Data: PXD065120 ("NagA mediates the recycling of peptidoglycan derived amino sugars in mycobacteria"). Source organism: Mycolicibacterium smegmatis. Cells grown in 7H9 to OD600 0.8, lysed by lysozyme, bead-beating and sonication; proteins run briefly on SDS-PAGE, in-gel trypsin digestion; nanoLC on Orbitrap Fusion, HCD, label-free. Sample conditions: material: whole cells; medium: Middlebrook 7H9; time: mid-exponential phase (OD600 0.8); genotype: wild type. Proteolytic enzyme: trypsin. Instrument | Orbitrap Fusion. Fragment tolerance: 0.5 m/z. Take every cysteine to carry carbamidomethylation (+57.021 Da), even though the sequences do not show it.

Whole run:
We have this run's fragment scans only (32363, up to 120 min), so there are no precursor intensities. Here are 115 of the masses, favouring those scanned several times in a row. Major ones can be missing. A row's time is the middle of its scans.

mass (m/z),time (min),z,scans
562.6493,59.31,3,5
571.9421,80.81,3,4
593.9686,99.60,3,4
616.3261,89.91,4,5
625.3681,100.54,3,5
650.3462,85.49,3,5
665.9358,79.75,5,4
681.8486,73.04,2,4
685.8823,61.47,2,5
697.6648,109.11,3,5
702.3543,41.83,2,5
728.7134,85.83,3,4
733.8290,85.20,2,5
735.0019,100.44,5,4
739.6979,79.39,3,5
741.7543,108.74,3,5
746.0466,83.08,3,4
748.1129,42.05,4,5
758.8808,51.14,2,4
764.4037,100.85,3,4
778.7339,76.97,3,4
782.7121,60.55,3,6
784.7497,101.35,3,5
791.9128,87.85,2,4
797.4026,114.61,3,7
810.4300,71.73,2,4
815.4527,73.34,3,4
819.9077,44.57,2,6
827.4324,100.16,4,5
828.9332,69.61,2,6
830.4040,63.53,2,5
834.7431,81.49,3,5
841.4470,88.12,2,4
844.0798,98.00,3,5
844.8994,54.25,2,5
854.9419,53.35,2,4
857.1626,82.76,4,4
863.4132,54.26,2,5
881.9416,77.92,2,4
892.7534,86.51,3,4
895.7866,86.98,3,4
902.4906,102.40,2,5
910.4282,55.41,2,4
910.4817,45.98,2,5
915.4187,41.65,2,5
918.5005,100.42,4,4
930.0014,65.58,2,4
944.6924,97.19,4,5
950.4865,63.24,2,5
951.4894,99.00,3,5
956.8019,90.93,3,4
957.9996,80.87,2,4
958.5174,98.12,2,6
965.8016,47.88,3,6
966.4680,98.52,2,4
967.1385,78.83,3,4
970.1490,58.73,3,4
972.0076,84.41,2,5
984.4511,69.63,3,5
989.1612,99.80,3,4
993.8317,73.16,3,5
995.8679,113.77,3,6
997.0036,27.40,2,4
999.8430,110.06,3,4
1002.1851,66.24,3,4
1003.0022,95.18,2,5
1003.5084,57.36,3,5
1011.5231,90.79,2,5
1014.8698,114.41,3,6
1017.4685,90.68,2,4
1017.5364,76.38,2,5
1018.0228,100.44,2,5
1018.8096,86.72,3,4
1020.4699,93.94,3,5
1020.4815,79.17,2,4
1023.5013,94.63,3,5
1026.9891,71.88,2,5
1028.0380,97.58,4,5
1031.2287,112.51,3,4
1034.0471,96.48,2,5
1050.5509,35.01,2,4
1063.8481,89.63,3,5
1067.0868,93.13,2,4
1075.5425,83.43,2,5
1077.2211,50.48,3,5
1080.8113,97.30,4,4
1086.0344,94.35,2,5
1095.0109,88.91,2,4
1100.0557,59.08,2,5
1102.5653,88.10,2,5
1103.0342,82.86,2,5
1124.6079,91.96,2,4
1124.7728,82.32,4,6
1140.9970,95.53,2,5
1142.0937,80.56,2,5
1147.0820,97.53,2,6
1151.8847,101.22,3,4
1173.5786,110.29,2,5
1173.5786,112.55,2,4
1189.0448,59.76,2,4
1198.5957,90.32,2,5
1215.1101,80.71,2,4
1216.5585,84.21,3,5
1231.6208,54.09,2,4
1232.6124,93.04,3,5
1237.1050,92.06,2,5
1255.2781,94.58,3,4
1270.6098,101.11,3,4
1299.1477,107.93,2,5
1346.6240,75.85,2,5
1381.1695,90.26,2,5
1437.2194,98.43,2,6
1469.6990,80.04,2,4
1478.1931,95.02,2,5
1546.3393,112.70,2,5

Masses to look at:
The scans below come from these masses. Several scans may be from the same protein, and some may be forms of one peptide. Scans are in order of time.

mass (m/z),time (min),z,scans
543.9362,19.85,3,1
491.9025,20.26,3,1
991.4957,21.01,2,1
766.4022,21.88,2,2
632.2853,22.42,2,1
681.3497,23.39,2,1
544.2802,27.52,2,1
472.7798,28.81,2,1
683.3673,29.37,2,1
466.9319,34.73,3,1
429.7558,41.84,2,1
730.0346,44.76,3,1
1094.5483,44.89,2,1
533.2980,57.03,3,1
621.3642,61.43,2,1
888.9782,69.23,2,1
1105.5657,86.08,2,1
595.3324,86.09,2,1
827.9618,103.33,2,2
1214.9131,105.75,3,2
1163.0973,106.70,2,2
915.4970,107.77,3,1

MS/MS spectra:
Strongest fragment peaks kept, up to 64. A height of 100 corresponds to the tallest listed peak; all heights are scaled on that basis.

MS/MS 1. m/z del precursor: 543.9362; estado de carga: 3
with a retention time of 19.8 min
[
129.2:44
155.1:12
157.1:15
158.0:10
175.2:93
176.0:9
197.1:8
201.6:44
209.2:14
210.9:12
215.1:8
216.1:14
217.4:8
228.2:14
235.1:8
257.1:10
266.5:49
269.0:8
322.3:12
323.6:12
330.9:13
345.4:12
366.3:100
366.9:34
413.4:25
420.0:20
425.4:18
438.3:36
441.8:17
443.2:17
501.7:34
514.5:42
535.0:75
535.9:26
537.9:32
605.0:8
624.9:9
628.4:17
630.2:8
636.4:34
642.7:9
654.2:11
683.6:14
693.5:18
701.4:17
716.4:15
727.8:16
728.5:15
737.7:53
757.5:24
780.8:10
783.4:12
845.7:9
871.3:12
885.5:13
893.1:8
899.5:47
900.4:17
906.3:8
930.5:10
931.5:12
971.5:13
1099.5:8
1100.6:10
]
Peptide: VQERDGVDAEEARR
Reliability: 99%
Alternative assignments: -
Protein: Short-chain dehydrogenase/reductase SDR (MSMEI_4026, I7GCW9)
Explained peaks: 366.3 (y6²⁺); 175.2 (y1); 266.5 (y4²⁺); 899.5 (b8); 201.6 (y3²⁺); 501.7 (y9²⁺); 425.4 (y11³⁺); 900.4 (b8 isotope); 628.4 (b5); 157.1 (y1-H2O); 228.2 (b2); 330.9 (y5²⁺); 257.1 (b4²⁺); 1099.5 (b10)

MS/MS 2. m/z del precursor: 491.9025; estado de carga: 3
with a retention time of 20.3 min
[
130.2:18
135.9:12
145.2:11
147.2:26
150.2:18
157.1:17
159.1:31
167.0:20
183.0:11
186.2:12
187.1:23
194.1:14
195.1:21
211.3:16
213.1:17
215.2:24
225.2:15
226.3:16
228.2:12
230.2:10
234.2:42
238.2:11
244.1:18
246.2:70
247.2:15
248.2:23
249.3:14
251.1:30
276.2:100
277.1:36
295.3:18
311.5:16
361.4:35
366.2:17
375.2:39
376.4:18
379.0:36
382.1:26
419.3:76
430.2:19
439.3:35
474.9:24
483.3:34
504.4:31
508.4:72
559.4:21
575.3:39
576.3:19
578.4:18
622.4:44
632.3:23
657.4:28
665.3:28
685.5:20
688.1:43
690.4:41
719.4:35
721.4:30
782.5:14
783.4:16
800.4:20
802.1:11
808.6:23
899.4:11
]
Peptide: VQERDGVDAEEAR
Reliability: 99%
Alternative assignments: -
Protein: Short-chain dehydrogenase/reductase SDR (MSMEI_4026, I7GCW9)
Explained peaks: 246.2 (y2); 688.1 (y12²⁺); 690.4 (y6); 375.2 (y3); 575.3 (y5); 504.4 (y4); 559.4 (y10²⁺); 685.5 (b6); 576.3 (y5 isotope); 157.1 (y1-H2O); 228.2 (b2); 899.4 (b8)

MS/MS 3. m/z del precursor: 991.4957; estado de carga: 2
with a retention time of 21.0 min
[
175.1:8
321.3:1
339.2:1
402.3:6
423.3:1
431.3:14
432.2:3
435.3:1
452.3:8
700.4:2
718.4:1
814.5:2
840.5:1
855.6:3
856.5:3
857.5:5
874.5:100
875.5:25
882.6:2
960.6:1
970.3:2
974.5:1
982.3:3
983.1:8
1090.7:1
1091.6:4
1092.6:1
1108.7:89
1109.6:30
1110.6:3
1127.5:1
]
Peptide: MYPTELPYISALHQYR
Reliability: 60%
Alternative assignments: anything else (40%)
Protein: Galactose-1-phosphate uridylyltransferase (galTa, I7FMX0), if the peptide is right
Explained peaks: 874.5 (y7); 1108.7 (b9); 1109.6 (b9 isotope); 875.5 (y7 isotope); 175.1 (y1); 857.5 (y7-NH3); 1091.6 (b9-NH3); 856.5 (y7-H2O); 1092.6 (b9-NH3 isotope)

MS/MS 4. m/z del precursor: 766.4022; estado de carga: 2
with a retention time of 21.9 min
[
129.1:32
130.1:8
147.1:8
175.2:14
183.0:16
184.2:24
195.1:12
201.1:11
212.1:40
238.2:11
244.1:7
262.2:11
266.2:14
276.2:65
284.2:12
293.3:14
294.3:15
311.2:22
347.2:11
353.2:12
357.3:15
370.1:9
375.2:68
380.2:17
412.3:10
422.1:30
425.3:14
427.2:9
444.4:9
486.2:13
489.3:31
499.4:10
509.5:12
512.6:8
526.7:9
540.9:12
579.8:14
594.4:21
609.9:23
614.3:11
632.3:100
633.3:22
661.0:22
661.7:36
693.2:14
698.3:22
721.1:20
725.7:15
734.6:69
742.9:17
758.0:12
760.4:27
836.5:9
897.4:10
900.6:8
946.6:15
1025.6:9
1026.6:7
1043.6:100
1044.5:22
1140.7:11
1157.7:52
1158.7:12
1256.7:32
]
Peptide: M[+15.9949]KVNPSVKPICDK
Reliability: 99%
Alternative assignments: -
Protein: Large ribosomal subunit protein bL36 (rpmJ, A0QSL4)
Explained peaks: 1043.6 (y9); 632.3 (y5); 375.2 (b3); 276.2 (b2); 1157.7 (y10); 1256.7 (y11); 129.1 (y1-H2O); 489.3 (b4); 422.1 (y3); 760.4 (y6); 633.3 (y5 isotope); 1044.5 (y9 isotope); 357.3 (b3-H2O); 946.6 (y8); 1158.7 (y10 isotope); 262.2 (y2); 347.2 (a3); 499.4 (b9²⁺); 1025.6 (y9-H2O); 147.1 (y1); 900.6 (b8); 244.1 (y2-H2O)

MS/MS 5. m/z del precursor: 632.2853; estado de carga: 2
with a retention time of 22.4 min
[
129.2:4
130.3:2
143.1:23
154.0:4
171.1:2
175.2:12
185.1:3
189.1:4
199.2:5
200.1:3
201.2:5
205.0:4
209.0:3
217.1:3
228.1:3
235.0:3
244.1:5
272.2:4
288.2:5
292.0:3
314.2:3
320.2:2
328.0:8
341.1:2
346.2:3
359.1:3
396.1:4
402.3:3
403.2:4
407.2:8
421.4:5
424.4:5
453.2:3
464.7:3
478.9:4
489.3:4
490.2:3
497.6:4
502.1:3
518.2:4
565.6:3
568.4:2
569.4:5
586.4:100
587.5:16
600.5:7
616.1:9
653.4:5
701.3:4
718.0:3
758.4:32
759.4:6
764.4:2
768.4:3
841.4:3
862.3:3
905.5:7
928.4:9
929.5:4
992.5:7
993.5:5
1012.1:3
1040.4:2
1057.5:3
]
Peptide: AAESM[+15.9949]GDPSNLR
Reliability: 99%
Alternative assignments: -
Protein: Short-chain dehydrogenase/reductase SDR (MSMEI_4026, I7GCW9)
Explained peaks: 586.4 (y5); 758.4 (y7); 143.1 (b2); 587.5 (y5 isotope); 175.2 (y1); 905.5 (y8); 992.5 (y9); 759.4 (y7 isotope); 288.2 (y2); 569.4 (y5-NH3); 244.1 (a3); 993.5 (y9 isotope); 489.3 (y4); 272.2 (b3); 701.3 (y6); 359.1 (b4); 402.3 (y3); 453.2 (y8²⁺); 862.3 (b9); 568.4 (y5-H2O)

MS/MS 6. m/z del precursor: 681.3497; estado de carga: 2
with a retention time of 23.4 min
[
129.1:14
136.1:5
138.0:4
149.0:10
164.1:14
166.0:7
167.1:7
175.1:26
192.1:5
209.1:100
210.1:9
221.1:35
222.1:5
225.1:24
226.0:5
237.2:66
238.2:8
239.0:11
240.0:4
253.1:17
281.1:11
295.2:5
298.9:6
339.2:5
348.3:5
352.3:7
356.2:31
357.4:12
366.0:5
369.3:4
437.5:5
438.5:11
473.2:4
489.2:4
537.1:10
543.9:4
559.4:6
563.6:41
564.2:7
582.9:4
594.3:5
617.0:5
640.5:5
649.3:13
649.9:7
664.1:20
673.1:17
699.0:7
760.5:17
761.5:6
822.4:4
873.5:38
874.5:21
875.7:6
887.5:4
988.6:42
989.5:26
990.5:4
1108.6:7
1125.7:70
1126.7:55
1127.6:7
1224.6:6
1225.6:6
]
Peptide: HVHDLSNAAIER
Reliability: 99%
Alternative assignments: -
Protein: HTH-type transcriptional repressor LfrR (lfrR, A0R5K4)
Explained peaks: 209.1 (a2); 1125.7 (y10); 237.2 (b2); 1126.7 (y10 isotope); 988.6 (y9); 563.6 (y10²⁺); 873.5 (y8); 356.2 (b3-H2O); 175.1 (y1); 989.5 (y9 isotope); 874.5 (b8); 760.5 (y7); 1108.6 (y10-NH3); 559.4 (y5); 761.5 (y7 isotope); 1224.6 (y11); 489.2 (b4)

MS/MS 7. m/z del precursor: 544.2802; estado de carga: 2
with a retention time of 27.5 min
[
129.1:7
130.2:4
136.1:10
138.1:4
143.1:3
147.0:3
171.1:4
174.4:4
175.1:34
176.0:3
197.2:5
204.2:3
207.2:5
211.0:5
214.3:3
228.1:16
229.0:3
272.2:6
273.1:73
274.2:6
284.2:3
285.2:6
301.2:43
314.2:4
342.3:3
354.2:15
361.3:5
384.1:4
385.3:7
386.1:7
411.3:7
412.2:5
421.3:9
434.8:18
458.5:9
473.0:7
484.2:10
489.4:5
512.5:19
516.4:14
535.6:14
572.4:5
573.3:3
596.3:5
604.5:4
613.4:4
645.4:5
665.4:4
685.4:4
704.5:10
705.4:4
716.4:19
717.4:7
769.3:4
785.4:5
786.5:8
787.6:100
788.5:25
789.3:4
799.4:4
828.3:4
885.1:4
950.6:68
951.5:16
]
Peptide: HYAAELVER
Reliability: 98%
Alternative assignments: -
Protein: Short-chain dehydrogenase/reductase SDR (MSMEI_4026, I7GCW9)
Explained peaks: 787.6 (y7); 273.1 (a2); 950.6 (y8); 301.2 (b2); 175.1 (y1); 788.5 (y7 isotope); 716.4 (y6); 951.5 (y8 isotope); 354.2 (b3-H2O); 535.6 (precursor-H2O²⁺); 516.4 (y4); 136.1 (immonium Y); 717.4 (y6 isotope); 645.4 (y5); 572.4 (b5); 685.4 (b6)

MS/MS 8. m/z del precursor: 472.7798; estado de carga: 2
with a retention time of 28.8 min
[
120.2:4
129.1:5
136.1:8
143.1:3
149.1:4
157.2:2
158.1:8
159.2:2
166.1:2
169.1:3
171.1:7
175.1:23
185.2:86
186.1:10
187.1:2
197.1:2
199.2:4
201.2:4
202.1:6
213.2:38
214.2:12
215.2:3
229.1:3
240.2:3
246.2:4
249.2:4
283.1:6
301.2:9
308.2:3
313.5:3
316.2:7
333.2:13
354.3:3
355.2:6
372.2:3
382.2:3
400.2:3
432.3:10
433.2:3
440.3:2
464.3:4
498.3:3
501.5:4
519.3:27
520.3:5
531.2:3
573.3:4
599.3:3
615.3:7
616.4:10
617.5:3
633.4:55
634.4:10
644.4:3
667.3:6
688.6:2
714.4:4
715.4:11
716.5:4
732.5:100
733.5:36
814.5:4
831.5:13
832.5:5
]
Peptide: LVVNSVSAR
Reliability: 99%
Alternative assignments: -
Protein: Probable cell division protein WhiA (whiA, A0QWV9)
Explained peaks: 732.5 (y7); 185.2 (a2); 633.4 (y6); 213.2 (b2); 733.5 (y7 isotope); 519.3 (y5); 175.1 (y1); 333.2 (y3); 831.5 (y8); 715.4 (y7-NH3); 432.3 (y4); 616.4 (y6-NH3); 634.4 (y6 isotope); 158.1 (y1-NH3); 615.3 (y6-H2O); 316.2 (y3-NH3); 832.5 (y8 isotope); 520.3 (y5 isotope); 246.2 (y2); 714.4 (y7-H2O); 716.5 (y7-NH3 isotope); 814.5 (y8-NH3); 433.2 (y4 isotope); 617.5 (y6-NH3 isotope); 229.1 (y2-NH3); 157.2 (y1-H2O)

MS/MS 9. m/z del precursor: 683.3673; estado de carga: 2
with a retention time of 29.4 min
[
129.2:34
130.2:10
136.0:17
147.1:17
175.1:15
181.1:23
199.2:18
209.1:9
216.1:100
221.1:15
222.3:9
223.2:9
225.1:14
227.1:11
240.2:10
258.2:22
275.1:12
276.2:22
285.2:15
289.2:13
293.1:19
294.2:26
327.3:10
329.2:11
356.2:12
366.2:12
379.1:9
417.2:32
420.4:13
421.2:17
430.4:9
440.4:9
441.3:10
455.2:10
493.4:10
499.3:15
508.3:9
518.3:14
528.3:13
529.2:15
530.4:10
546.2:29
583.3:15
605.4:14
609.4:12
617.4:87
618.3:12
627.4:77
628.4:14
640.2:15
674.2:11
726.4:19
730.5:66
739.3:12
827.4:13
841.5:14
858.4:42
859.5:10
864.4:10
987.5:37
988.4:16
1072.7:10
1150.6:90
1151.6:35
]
Peptide: GVHFAQVPPSQAK
Reliability: 98%
Alternative assignments: -
Protein: dTDP-4-dehydrorhamnose 3,5-epimerase (rmlC, A0QSK5)
Explained peaks: 627.4 (y6); 129.2 (a2); 294.2 (b3); 276.2 (b3-H2O); 726.4 (y7); 147.1 (y1); 640.2 (b6); 628.4 (y6 isotope); 605.4 (y11²⁺); 739.3 (b7); 674.2 (precursor-H2O²⁺); 329.2 (y3-NH3); 441.3 (b4); 1072.7 (y10)

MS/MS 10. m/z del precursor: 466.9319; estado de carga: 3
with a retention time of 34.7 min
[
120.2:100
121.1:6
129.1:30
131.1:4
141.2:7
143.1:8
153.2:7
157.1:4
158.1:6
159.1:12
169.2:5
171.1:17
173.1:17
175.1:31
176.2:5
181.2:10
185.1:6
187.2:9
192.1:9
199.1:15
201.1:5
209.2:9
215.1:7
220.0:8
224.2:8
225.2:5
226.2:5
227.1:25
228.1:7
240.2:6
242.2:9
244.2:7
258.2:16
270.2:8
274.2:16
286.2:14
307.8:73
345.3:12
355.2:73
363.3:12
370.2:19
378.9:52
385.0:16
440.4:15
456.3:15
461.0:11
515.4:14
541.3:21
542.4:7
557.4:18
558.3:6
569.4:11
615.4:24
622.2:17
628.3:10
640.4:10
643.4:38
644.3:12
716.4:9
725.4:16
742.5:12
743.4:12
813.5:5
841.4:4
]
Peptide: LGLVTPQRTSGGGR
Reliability: 60%
Alternative assignments: ERIEDVVLNRR (15%); anything else (25%)
More than one sequence is compatible with the scan.
Protein: Transcriptional regulator, MerR family protein (MSMEG_0713, A0QQD1), if the peptide is right
Explained peaks (top candidate): 355.2 (b7²⁺); 643.4 (y13²⁺); 175.1 (y1); 171.1 (b2); 456.3 (a5); 461.0 (precursor-H2O³⁺); 143.1 (a2); 153.2 (b2-H2O); 215.1 (y2-NH3); 158.1 (y1-NH3); 157.1 (y1-H2O)

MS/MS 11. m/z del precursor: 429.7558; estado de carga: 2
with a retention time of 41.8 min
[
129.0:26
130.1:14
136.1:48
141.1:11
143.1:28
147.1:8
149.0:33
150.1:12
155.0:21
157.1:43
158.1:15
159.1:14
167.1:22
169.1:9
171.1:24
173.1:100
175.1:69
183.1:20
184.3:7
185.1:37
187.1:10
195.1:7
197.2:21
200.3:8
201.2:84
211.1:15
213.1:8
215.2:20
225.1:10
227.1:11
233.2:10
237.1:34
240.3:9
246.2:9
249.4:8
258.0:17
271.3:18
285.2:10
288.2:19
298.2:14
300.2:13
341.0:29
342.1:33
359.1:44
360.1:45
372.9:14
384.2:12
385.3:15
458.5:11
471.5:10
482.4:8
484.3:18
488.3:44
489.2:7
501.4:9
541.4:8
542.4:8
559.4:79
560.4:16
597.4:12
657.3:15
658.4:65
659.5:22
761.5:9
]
Peptide: AEVASLLR
Reliability: 99%
Alternative assignments: -
Protein: Probable cell division protein WhiA (whiA, A0QWV9)
Explained peaks: 173.1 (a2); 201.2 (b2); 559.4 (y5); 175.1 (y1); 658.4 (y6); 488.3 (y4); 157.1 (y1-H2O); 659.5 (y6 isotope); 183.1 (b2-H2O); 288.2 (y2); 560.4 (y5 isotope); 300.2 (b3); 384.2 (y3-NH3); 542.4 (y5-NH3); 541.4 (y5-H2O); 489.2 (y4 isotope)

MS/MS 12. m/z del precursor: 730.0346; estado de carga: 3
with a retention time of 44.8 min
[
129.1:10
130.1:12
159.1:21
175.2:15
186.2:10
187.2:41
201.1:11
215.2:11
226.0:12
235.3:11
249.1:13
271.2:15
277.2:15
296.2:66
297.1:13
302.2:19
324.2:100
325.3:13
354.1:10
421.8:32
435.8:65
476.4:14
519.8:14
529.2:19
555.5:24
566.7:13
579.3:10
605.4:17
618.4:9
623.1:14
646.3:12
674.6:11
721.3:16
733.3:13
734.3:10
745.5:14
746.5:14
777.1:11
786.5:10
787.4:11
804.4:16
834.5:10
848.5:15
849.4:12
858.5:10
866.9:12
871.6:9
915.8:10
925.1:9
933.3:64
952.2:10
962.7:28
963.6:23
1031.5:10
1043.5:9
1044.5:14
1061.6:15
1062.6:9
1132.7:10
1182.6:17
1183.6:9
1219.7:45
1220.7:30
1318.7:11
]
Peptide: HWPQSPHVSAVNSGVESLTR
Reliability: 99%
Alternative assignments: -
Protein: Short-chain dehydrogenase/reductase SDR (MSMEI_4026, I7GCW9)
Explained peaks: 324.2 (b2); 296.2 (a2); 435.8 (b7²⁺); 933.3 (y18²⁺); 1219.7 (y12); 1220.7 (y12 isotope); 962.7 (y9); 555.5 (b10-H2O²⁺); 159.1 (immonium W); 605.4 (y5); 848.5 (y8); 175.2 (y1); 1061.6 (y10); 476.4 (y4); 777.1 (y15²⁺); 1318.7 (y13); 1132.7 (y11); 1062.6 (y10 isotope); 618.4 (b5-H2O)

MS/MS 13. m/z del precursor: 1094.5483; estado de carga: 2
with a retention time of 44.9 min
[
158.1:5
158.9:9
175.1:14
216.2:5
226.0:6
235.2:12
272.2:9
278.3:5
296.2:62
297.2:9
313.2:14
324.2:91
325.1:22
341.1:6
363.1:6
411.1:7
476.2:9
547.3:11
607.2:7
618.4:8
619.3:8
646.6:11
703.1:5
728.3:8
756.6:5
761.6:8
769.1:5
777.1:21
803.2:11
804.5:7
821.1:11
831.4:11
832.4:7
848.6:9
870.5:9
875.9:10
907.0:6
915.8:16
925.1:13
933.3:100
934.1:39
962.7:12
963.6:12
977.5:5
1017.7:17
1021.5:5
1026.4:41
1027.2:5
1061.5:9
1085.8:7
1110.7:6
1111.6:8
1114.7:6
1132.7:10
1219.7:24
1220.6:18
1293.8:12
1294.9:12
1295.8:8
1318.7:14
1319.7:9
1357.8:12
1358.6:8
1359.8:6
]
Same neutral mass as scan 12, in a different charge state and at about the same time. Recurring here: scan 12's y8, y9, y10, y11, y12, y13, y15²⁺ and y18²⁺.
Peptide: HWPQSPHVSAVNSGVESLTR
Reliability: 99%
Alternative assignments: -
Protein: Short-chain dehydrogenase/reductase SDR (MSMEI_4026, I7GCW9)
Explained peaks: 933.3 (y18²⁺); 324.2 (b2); 296.2 (a2); 1026.4 (y19²⁺); 1219.7 (y12); 777.1 (y15²⁺); 1220.6 (y12 isotope); 1318.7 (y13); 175.1 (y1); 962.7 (y9); 831.4 (y8-NH3); 1132.7 (y11); 870.5 (b7); 1061.5 (y10); 848.6 (y8); 1319.7 (y13 isotope); 728.3 (y14²⁺); 761.6 (y7); 619.3 (b5-NH3); 618.4 (b5-H2O); 832.4 (y8-NH3 isotope); 1085.8 (precursor-H2O²⁺); 1110.7 (b10-NH3); 1114.7 (y11-H2O); 158.1 (y1-NH3)

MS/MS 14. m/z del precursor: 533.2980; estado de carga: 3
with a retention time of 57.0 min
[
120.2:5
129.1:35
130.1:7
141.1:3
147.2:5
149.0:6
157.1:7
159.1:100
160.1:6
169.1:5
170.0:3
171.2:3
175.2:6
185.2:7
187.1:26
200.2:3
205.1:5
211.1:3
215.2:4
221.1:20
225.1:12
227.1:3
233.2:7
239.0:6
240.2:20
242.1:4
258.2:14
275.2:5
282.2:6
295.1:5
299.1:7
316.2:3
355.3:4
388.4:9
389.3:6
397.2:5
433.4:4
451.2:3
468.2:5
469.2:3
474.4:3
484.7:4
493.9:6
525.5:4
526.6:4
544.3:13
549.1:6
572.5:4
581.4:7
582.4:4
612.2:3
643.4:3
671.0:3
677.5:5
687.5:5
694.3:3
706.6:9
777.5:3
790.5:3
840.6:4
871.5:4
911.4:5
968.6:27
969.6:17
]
Peptide: SVADEKPALDAILQK
Reliability: 99%
Alternative assignments: -
Protein: Lipase LipH (MSMEI_2983, I7G175)
Explained peaks: 159.1 (a2); 129.1 (y1-H2O); 968.6 (y9); 187.1 (b2); 240.2 (b3-H2O); 969.6 (y9 isotope); 258.2 (b3); 706.6 (y13²⁺); 388.4 (y3); 147.2 (y1); 687.5 (y6); 911.4 (b9); 275.2 (y2); 871.5 (y8); 572.5 (y5); 671.0 (y12²⁺)

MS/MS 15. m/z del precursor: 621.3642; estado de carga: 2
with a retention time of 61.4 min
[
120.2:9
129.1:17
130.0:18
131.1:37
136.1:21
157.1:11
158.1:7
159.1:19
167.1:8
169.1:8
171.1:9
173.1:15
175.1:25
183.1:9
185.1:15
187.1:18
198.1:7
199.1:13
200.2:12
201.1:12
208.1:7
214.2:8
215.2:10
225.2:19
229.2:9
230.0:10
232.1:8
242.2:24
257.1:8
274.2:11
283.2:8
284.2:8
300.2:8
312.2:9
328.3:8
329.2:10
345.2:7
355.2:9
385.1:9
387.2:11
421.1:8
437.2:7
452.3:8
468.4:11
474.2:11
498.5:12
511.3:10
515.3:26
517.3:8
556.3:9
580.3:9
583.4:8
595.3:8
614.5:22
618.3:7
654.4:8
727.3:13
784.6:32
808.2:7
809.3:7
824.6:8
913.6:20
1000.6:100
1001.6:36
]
Peptide: LQSEGLVQLVR
Reliability: 99%
Alternative assignments: -
Protein: Transcriptional regulator, GntR family protein (MSMEG_4042, A0QZJ0)
Explained peaks: 1000.6 (y9); 1001.6 (y9 isotope); 784.6 (y7); 515.3 (y4); 175.1 (y1); 242.2 (b2); 614.5 (y5); 913.6 (y8); 225.2 (b2-NH3); 727.3 (b7); 387.2 (y3); 274.2 (y2); 157.1 (y1-H2O); 329.2 (b3); 312.2 (b3-NH3); 214.2 (a2)

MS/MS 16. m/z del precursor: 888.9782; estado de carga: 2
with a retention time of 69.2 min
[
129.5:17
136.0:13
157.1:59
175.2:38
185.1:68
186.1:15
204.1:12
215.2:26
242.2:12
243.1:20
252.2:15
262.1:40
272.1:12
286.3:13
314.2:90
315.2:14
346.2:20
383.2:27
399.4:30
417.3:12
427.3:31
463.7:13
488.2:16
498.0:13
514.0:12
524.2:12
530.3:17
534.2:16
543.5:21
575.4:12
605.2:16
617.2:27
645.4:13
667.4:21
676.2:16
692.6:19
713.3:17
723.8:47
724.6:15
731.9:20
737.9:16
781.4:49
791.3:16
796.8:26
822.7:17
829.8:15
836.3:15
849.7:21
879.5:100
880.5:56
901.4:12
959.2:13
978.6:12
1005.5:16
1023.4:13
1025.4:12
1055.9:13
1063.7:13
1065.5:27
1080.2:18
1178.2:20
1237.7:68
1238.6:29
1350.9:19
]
Peptide: ALEILGDSVPDHLAAAGK
Reliability: 99%
Alternative assignments: -
Protein: Probable cell division protein WhiA (whiA, A0QWV9)
Explained peaks: 879.5 (y9); 314.2 (b3); 185.1 (b2); 1237.7 (y13); 157.1 (a2); 781.4 (b8-H2O); 427.3 (b4); 399.4 (a4 or y5-H2O); 1238.6 (y13 isotope); 1065.5 (y11); 667.4 (y7); 346.2 (y4); 530.3 (y6); 286.3 (a3); 204.1 (y2); 978.6 (y10); 417.3 (y5)

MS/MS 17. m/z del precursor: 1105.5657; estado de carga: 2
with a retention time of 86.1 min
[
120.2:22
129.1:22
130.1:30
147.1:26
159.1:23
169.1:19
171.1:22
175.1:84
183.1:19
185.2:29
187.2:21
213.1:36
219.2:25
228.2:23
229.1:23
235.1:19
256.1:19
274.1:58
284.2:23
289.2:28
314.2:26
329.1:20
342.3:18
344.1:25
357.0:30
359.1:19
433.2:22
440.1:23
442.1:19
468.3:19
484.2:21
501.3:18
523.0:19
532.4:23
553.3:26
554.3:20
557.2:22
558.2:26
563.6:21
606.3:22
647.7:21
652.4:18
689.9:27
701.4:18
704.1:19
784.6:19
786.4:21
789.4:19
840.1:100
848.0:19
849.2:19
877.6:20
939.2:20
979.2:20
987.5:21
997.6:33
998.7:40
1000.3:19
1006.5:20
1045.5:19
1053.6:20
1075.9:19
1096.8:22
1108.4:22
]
Peptide: FAVVDVEIGQEGYRPFEVR
Reliability: 90%
Alternative assignments: -
Protein: Endoribonuclease L-PSP family protein (MSMEG_6875, A0R7D9)
Explained peaks: 840.1 (y14²⁺); 175.1 (y1); 274.1 (y2); 219.2 (b2); 532.4 (b5); 1096.8 (precursor-H2O²⁺); 786.4 (y6-NH3); 1006.5 (y8-NH3)

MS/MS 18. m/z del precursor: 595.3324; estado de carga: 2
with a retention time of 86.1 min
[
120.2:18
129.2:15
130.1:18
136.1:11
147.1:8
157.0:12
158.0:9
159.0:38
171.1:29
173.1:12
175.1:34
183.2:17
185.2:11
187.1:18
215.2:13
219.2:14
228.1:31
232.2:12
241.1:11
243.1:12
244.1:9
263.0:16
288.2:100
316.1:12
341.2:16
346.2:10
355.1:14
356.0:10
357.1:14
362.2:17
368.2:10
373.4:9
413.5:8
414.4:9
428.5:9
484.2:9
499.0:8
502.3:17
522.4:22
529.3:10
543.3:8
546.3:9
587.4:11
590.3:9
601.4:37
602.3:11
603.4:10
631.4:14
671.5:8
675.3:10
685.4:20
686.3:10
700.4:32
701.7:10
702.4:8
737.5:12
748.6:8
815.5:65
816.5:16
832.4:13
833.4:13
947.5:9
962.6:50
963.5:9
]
Peptide: GAVFDVVVDIR
Reliability: 99%
Alternative assignments: -
Protein: dTDP-4-dehydrorhamnose 3,5-epimerase (rmlC, A0QSK5)
Explained peaks: 288.2 (y2); 815.5 (y7); 962.6 (y8); 601.4 (y5); 175.1 (y1); 700.4 (y6); 228.1 (b3); 120.2 (immonium F); 502.3 (y4); 816.5 (y7 isotope); 129.2 (b2); 357.1 (b4-H2O); 602.3 (y5 isotope); 963.5 (y8 isotope)

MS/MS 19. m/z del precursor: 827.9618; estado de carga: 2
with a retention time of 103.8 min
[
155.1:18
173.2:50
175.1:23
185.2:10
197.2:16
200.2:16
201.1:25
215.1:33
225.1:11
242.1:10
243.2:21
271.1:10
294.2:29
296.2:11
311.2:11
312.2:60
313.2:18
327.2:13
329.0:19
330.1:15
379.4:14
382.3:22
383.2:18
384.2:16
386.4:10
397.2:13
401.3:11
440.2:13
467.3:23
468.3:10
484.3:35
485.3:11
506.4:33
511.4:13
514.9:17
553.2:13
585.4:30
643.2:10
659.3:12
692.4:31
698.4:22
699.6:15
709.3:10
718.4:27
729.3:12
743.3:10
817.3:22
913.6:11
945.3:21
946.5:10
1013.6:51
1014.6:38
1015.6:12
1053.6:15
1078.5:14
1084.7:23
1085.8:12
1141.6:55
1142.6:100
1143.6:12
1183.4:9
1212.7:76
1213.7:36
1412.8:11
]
Peptide: ELSIAGAWEITPVLR
Reliability: 99%
Alternative assignments: -
Protein: dTDP-4-dehydrorhamnose 3,5-epimerase (rmlC, A0QSK5)
Explained peaks: 1212.7 (y11); 312.2 (b3-H2O); 1141.6 (y10); 1013.6 (y8); 1014.6 (y8 isotope); 1213.7 (y11 isotope); 484.3 (y4); 215.1 (a2); 585.4 (y5); 467.3 (y4-NH3); 1084.7 (y9); 175.1 (y1); 698.4 (y6); 243.2 (b2); 330.1 (b3); 1085.8 (y9 isotope); 225.1 (b2-H2O); 485.3 (y4 isotope); 1412.8 (y13); 271.1 (y2-NH3)

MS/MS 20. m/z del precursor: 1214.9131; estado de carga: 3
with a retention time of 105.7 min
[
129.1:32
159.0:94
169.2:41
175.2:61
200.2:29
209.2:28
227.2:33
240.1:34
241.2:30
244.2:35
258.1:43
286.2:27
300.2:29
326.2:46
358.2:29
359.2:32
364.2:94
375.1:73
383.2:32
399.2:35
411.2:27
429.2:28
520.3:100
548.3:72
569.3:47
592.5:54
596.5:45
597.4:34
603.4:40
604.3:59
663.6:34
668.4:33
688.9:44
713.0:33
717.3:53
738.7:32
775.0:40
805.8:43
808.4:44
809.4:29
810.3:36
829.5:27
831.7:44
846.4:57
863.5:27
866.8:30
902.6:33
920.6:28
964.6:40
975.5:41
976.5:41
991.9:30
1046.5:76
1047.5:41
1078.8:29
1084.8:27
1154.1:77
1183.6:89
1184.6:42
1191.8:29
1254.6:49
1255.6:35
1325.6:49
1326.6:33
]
Peptide: LAPEHPYPAAVDDVWAATQWVAAHAEELGGDAER
Reliability: 99%
Alternative assignments: -
Protein: Lipase LipH (MSMEI_2983, I7G175)
Explained peaks: 159.0 (immonium W); 1183.6 (y11); 1046.5 (y10); 375.1 (y3); 548.3 (b5); 175.2 (y1); 604.3 (y6); 846.4 (y8); 592.5 (y11²⁺); 717.3 (y7); 1254.6 (y12); 1325.6 (y13); 808.4 (b7); 831.7 (b15²⁺); 688.9 (b13²⁺); 1184.6 (y11 isotope); 976.5 (b9); 975.5 (y9); 1255.6 (y12 isotope); 1326.6 (y13 isotope); 902.6 (b17²⁺); 713.0 (y14²⁺); 991.9 (y19²⁺); 358.2 (y3-NH3); 1191.8 (y22²⁺); 809.4 (b7 isotope); 920.6 (y17²⁺); 829.5 (y8-NH3); 1084.8 (y20²⁺); 411.2 (b4); 286.2 (y2-H2O)

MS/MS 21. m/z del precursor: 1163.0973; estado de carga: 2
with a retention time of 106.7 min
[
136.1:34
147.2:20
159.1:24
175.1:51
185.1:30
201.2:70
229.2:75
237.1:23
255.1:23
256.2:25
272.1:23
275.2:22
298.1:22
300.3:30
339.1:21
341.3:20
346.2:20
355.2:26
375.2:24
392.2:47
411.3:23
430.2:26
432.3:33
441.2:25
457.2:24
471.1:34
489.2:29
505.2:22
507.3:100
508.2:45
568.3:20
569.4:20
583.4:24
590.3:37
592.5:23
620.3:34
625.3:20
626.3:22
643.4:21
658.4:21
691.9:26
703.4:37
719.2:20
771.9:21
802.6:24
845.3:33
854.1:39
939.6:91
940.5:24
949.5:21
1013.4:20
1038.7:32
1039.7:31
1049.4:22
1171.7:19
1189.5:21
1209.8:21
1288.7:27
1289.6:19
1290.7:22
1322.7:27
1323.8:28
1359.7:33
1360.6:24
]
Peptide: DIYDLYGYNAVVHVLSASGIR
Reliability: 99%
Alternative assignments: -
Protein: Probable cell division protein WhiA (whiA, A0QWV9)
Explained peaks: 507.3 (b4); 939.6 (y9); 229.2 (b2); 201.2 (a2); 175.1 (y1); 392.2 (b3); 508.2 (b4 isotope); 703.4 (y7); 590.3 (y6); 136.1 (immonium Y); 620.3 (b5); 432.3 (y4); 1038.7 (y10); 489.2 (b4-H2O); 1323.8 (y13 isotope); 1322.7 (y13); 802.6 (y8); 940.5 (y9 isotope); 771.9 (y15²⁺)

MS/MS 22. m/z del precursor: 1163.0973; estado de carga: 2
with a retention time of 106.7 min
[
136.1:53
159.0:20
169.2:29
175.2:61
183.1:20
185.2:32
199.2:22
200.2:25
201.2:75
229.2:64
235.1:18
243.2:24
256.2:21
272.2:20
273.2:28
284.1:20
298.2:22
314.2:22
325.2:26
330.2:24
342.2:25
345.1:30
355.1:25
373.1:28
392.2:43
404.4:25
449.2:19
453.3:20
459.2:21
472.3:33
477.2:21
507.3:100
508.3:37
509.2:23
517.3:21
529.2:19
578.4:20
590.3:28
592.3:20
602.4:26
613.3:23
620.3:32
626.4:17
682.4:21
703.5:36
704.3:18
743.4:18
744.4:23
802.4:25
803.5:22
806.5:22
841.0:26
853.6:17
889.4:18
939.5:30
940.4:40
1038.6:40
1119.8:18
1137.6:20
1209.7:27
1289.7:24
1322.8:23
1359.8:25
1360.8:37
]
The same precursor as scan 21 and at about the same time. The peaks in common include scan 21's b5, y1, y6, y7, y8, y9, y10 and y13.
Peptide: DIYDLYGYNAVVHVLSASGIR
Reliability: 99%
Alternative assignments: -
Protein: Probable cell division protein WhiA (whiA, A0QWV9)
Explained peaks: 507.3 (b4); 201.2 (a2); 229.2 (b2); 175.2 (y1); 136.1 (immonium Y); 392.2 (b3); 1038.6 (y10); 508.3 (b4 isotope); 703.5 (y7); 620.3 (b5); 939.5 (y9); 590.3 (y6); 602.4 (b5-H2O); 802.4 (y8); 1322.8 (y13); 592.3 (a5); 1137.6 (y11); 743.4 (y14²⁺); 704.3 (y7 isotope); 853.6 (y16²⁺)

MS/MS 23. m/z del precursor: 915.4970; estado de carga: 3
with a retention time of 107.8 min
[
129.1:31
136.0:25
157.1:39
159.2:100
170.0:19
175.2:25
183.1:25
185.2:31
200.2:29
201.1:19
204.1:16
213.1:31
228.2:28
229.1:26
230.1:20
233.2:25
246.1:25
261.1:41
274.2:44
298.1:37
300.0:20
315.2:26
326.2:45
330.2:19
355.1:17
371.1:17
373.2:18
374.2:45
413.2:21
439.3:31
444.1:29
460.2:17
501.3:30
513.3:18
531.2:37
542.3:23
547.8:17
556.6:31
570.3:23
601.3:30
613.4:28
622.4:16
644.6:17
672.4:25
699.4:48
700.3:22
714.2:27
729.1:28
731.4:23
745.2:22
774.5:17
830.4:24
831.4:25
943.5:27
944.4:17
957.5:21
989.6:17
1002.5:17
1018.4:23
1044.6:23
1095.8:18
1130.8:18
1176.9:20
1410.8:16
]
Peptide: AILDAAMLVLADHPTAALGDIAAAAGVGR
Reliability: 90%
Alternative assignments: -
Protein: HTH-type transcriptional repressor LfrR (lfrR, A0R5K4)
Explained peaks: 157.1 (a2 or y1-H2O); 298.1 (b3); 185.2 (b2); 601.3 (y7); 175.2 (y1); 672.4 (y8); 413.2 (b4); 957.5 (y11); 513.3 (y6-NH3); 1095.8 (y23²⁺); 774.5 (y17²⁺); 371.1 (y4-NH3); 1410.8 (y16)

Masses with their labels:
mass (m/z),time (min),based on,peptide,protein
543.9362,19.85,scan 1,VQERDGVDAEEARR,Short-chain dehydrogenase/reductase SDR (I7GCW9)
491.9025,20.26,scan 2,VQERDGVDAEEAR,Short-chain dehydrogenase/reductase SDR (I7GCW9)
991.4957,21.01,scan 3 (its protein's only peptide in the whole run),MYPTELPYISALHQYR (uncertain),"galTa, if the peptide is right (rests on one peptide)"
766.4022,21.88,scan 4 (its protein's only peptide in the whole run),M[+15.9949]KVNPSVKPICDK,rpmJ (rests on one peptide)
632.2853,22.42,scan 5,AAESM[+15.9949]GDPSNLR,Short-chain dehydrogenase/reductase SDR (I7GCW9)
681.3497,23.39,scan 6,HVHDLSNAAIER,lfrR
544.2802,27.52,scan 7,HYAAELVER,Short-chain dehydrogenase/reductase SDR (I7GCW9)
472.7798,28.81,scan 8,LVVNSVSAR,whiA
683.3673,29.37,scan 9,GVHFAQVPPSQAK,rmlC
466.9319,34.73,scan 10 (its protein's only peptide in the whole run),LGLVTPQRTSGGGR (uncertain),"Transcriptional regulator, MerR family protein (A0QQD1), if the peptide is right (rests on one peptide)"
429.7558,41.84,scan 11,AEVASLLR,whiA
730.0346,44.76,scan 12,HWPQSPHVSAVNSGVESLTR,Short-chain dehydrogenase/reductase SDR (I7GCW9)
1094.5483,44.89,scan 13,HWPQSPHVSAVNSGVESLTR,Short-chain dehydrogenase/reductase SDR (I7GCW9)
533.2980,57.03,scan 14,SVADEKPALDAILQK,Lipase LipH (I7G175)
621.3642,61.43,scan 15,LQSEGLVQLVR,"Transcriptional regulator, GntR family protein (A0QZJ0)"
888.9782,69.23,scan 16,ALEILGDSVPDHLAAAGK,whiA
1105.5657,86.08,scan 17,FAVVDVEIGQEGYRPFEVR,Endoribonuclease L-PSP family protein (A0R7D9)
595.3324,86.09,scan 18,GAVFDVVVDIR,rmlC
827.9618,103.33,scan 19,ELSIAGAWEITPVLR,rmlC
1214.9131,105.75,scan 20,LAPEHPYPAAVDDVWAATQWVAAHAEELGGDAER,Lipase LipH (I7G175)
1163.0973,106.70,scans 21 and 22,DIYDLYGYNAVVHVLSASGIR,whiA
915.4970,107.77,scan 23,AILDAAMLVLADHPTAALGDIAAAAGVGR,lfrR

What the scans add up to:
- Scans 1, 2, 5, 7, 12 and 13: 5 peptides of Short-chain dehydrogenase/reductase SDR (MSMEI_4026, I7GCW9). These scans cover residues 47-58, 145-173 and 197-210 of its 260 residues.
- Scans 6 and 23: 2 peptides of HTH-type transcriptional repressor LfrR (lfrR, A0R5K4). These scans cover residues 17-45 and 65-76 of its 189 residues.
- Scans 8, 11, 16, 21 and 22: 4 peptides of Probable cell division protein WhiA (whiA, A0QWV9). These scans cover residues 14-22, 24-31, 61-81 and 249-266 of its 327 residues.
- Scans 9, 18 and 19: 3 peptides of dTDP-4-dehydrorhamnose 3,5-epimerase (rmlC, A0QSK5). These scans cover residues 5-19, 60-72 and 79-89 of its 201 residues.
- Scans 14 and 20: 2 peptides of Lipase LipH (MSMEI_2983, I7G175). These scans cover residues 2-16 and 120-153 of its 315 residues.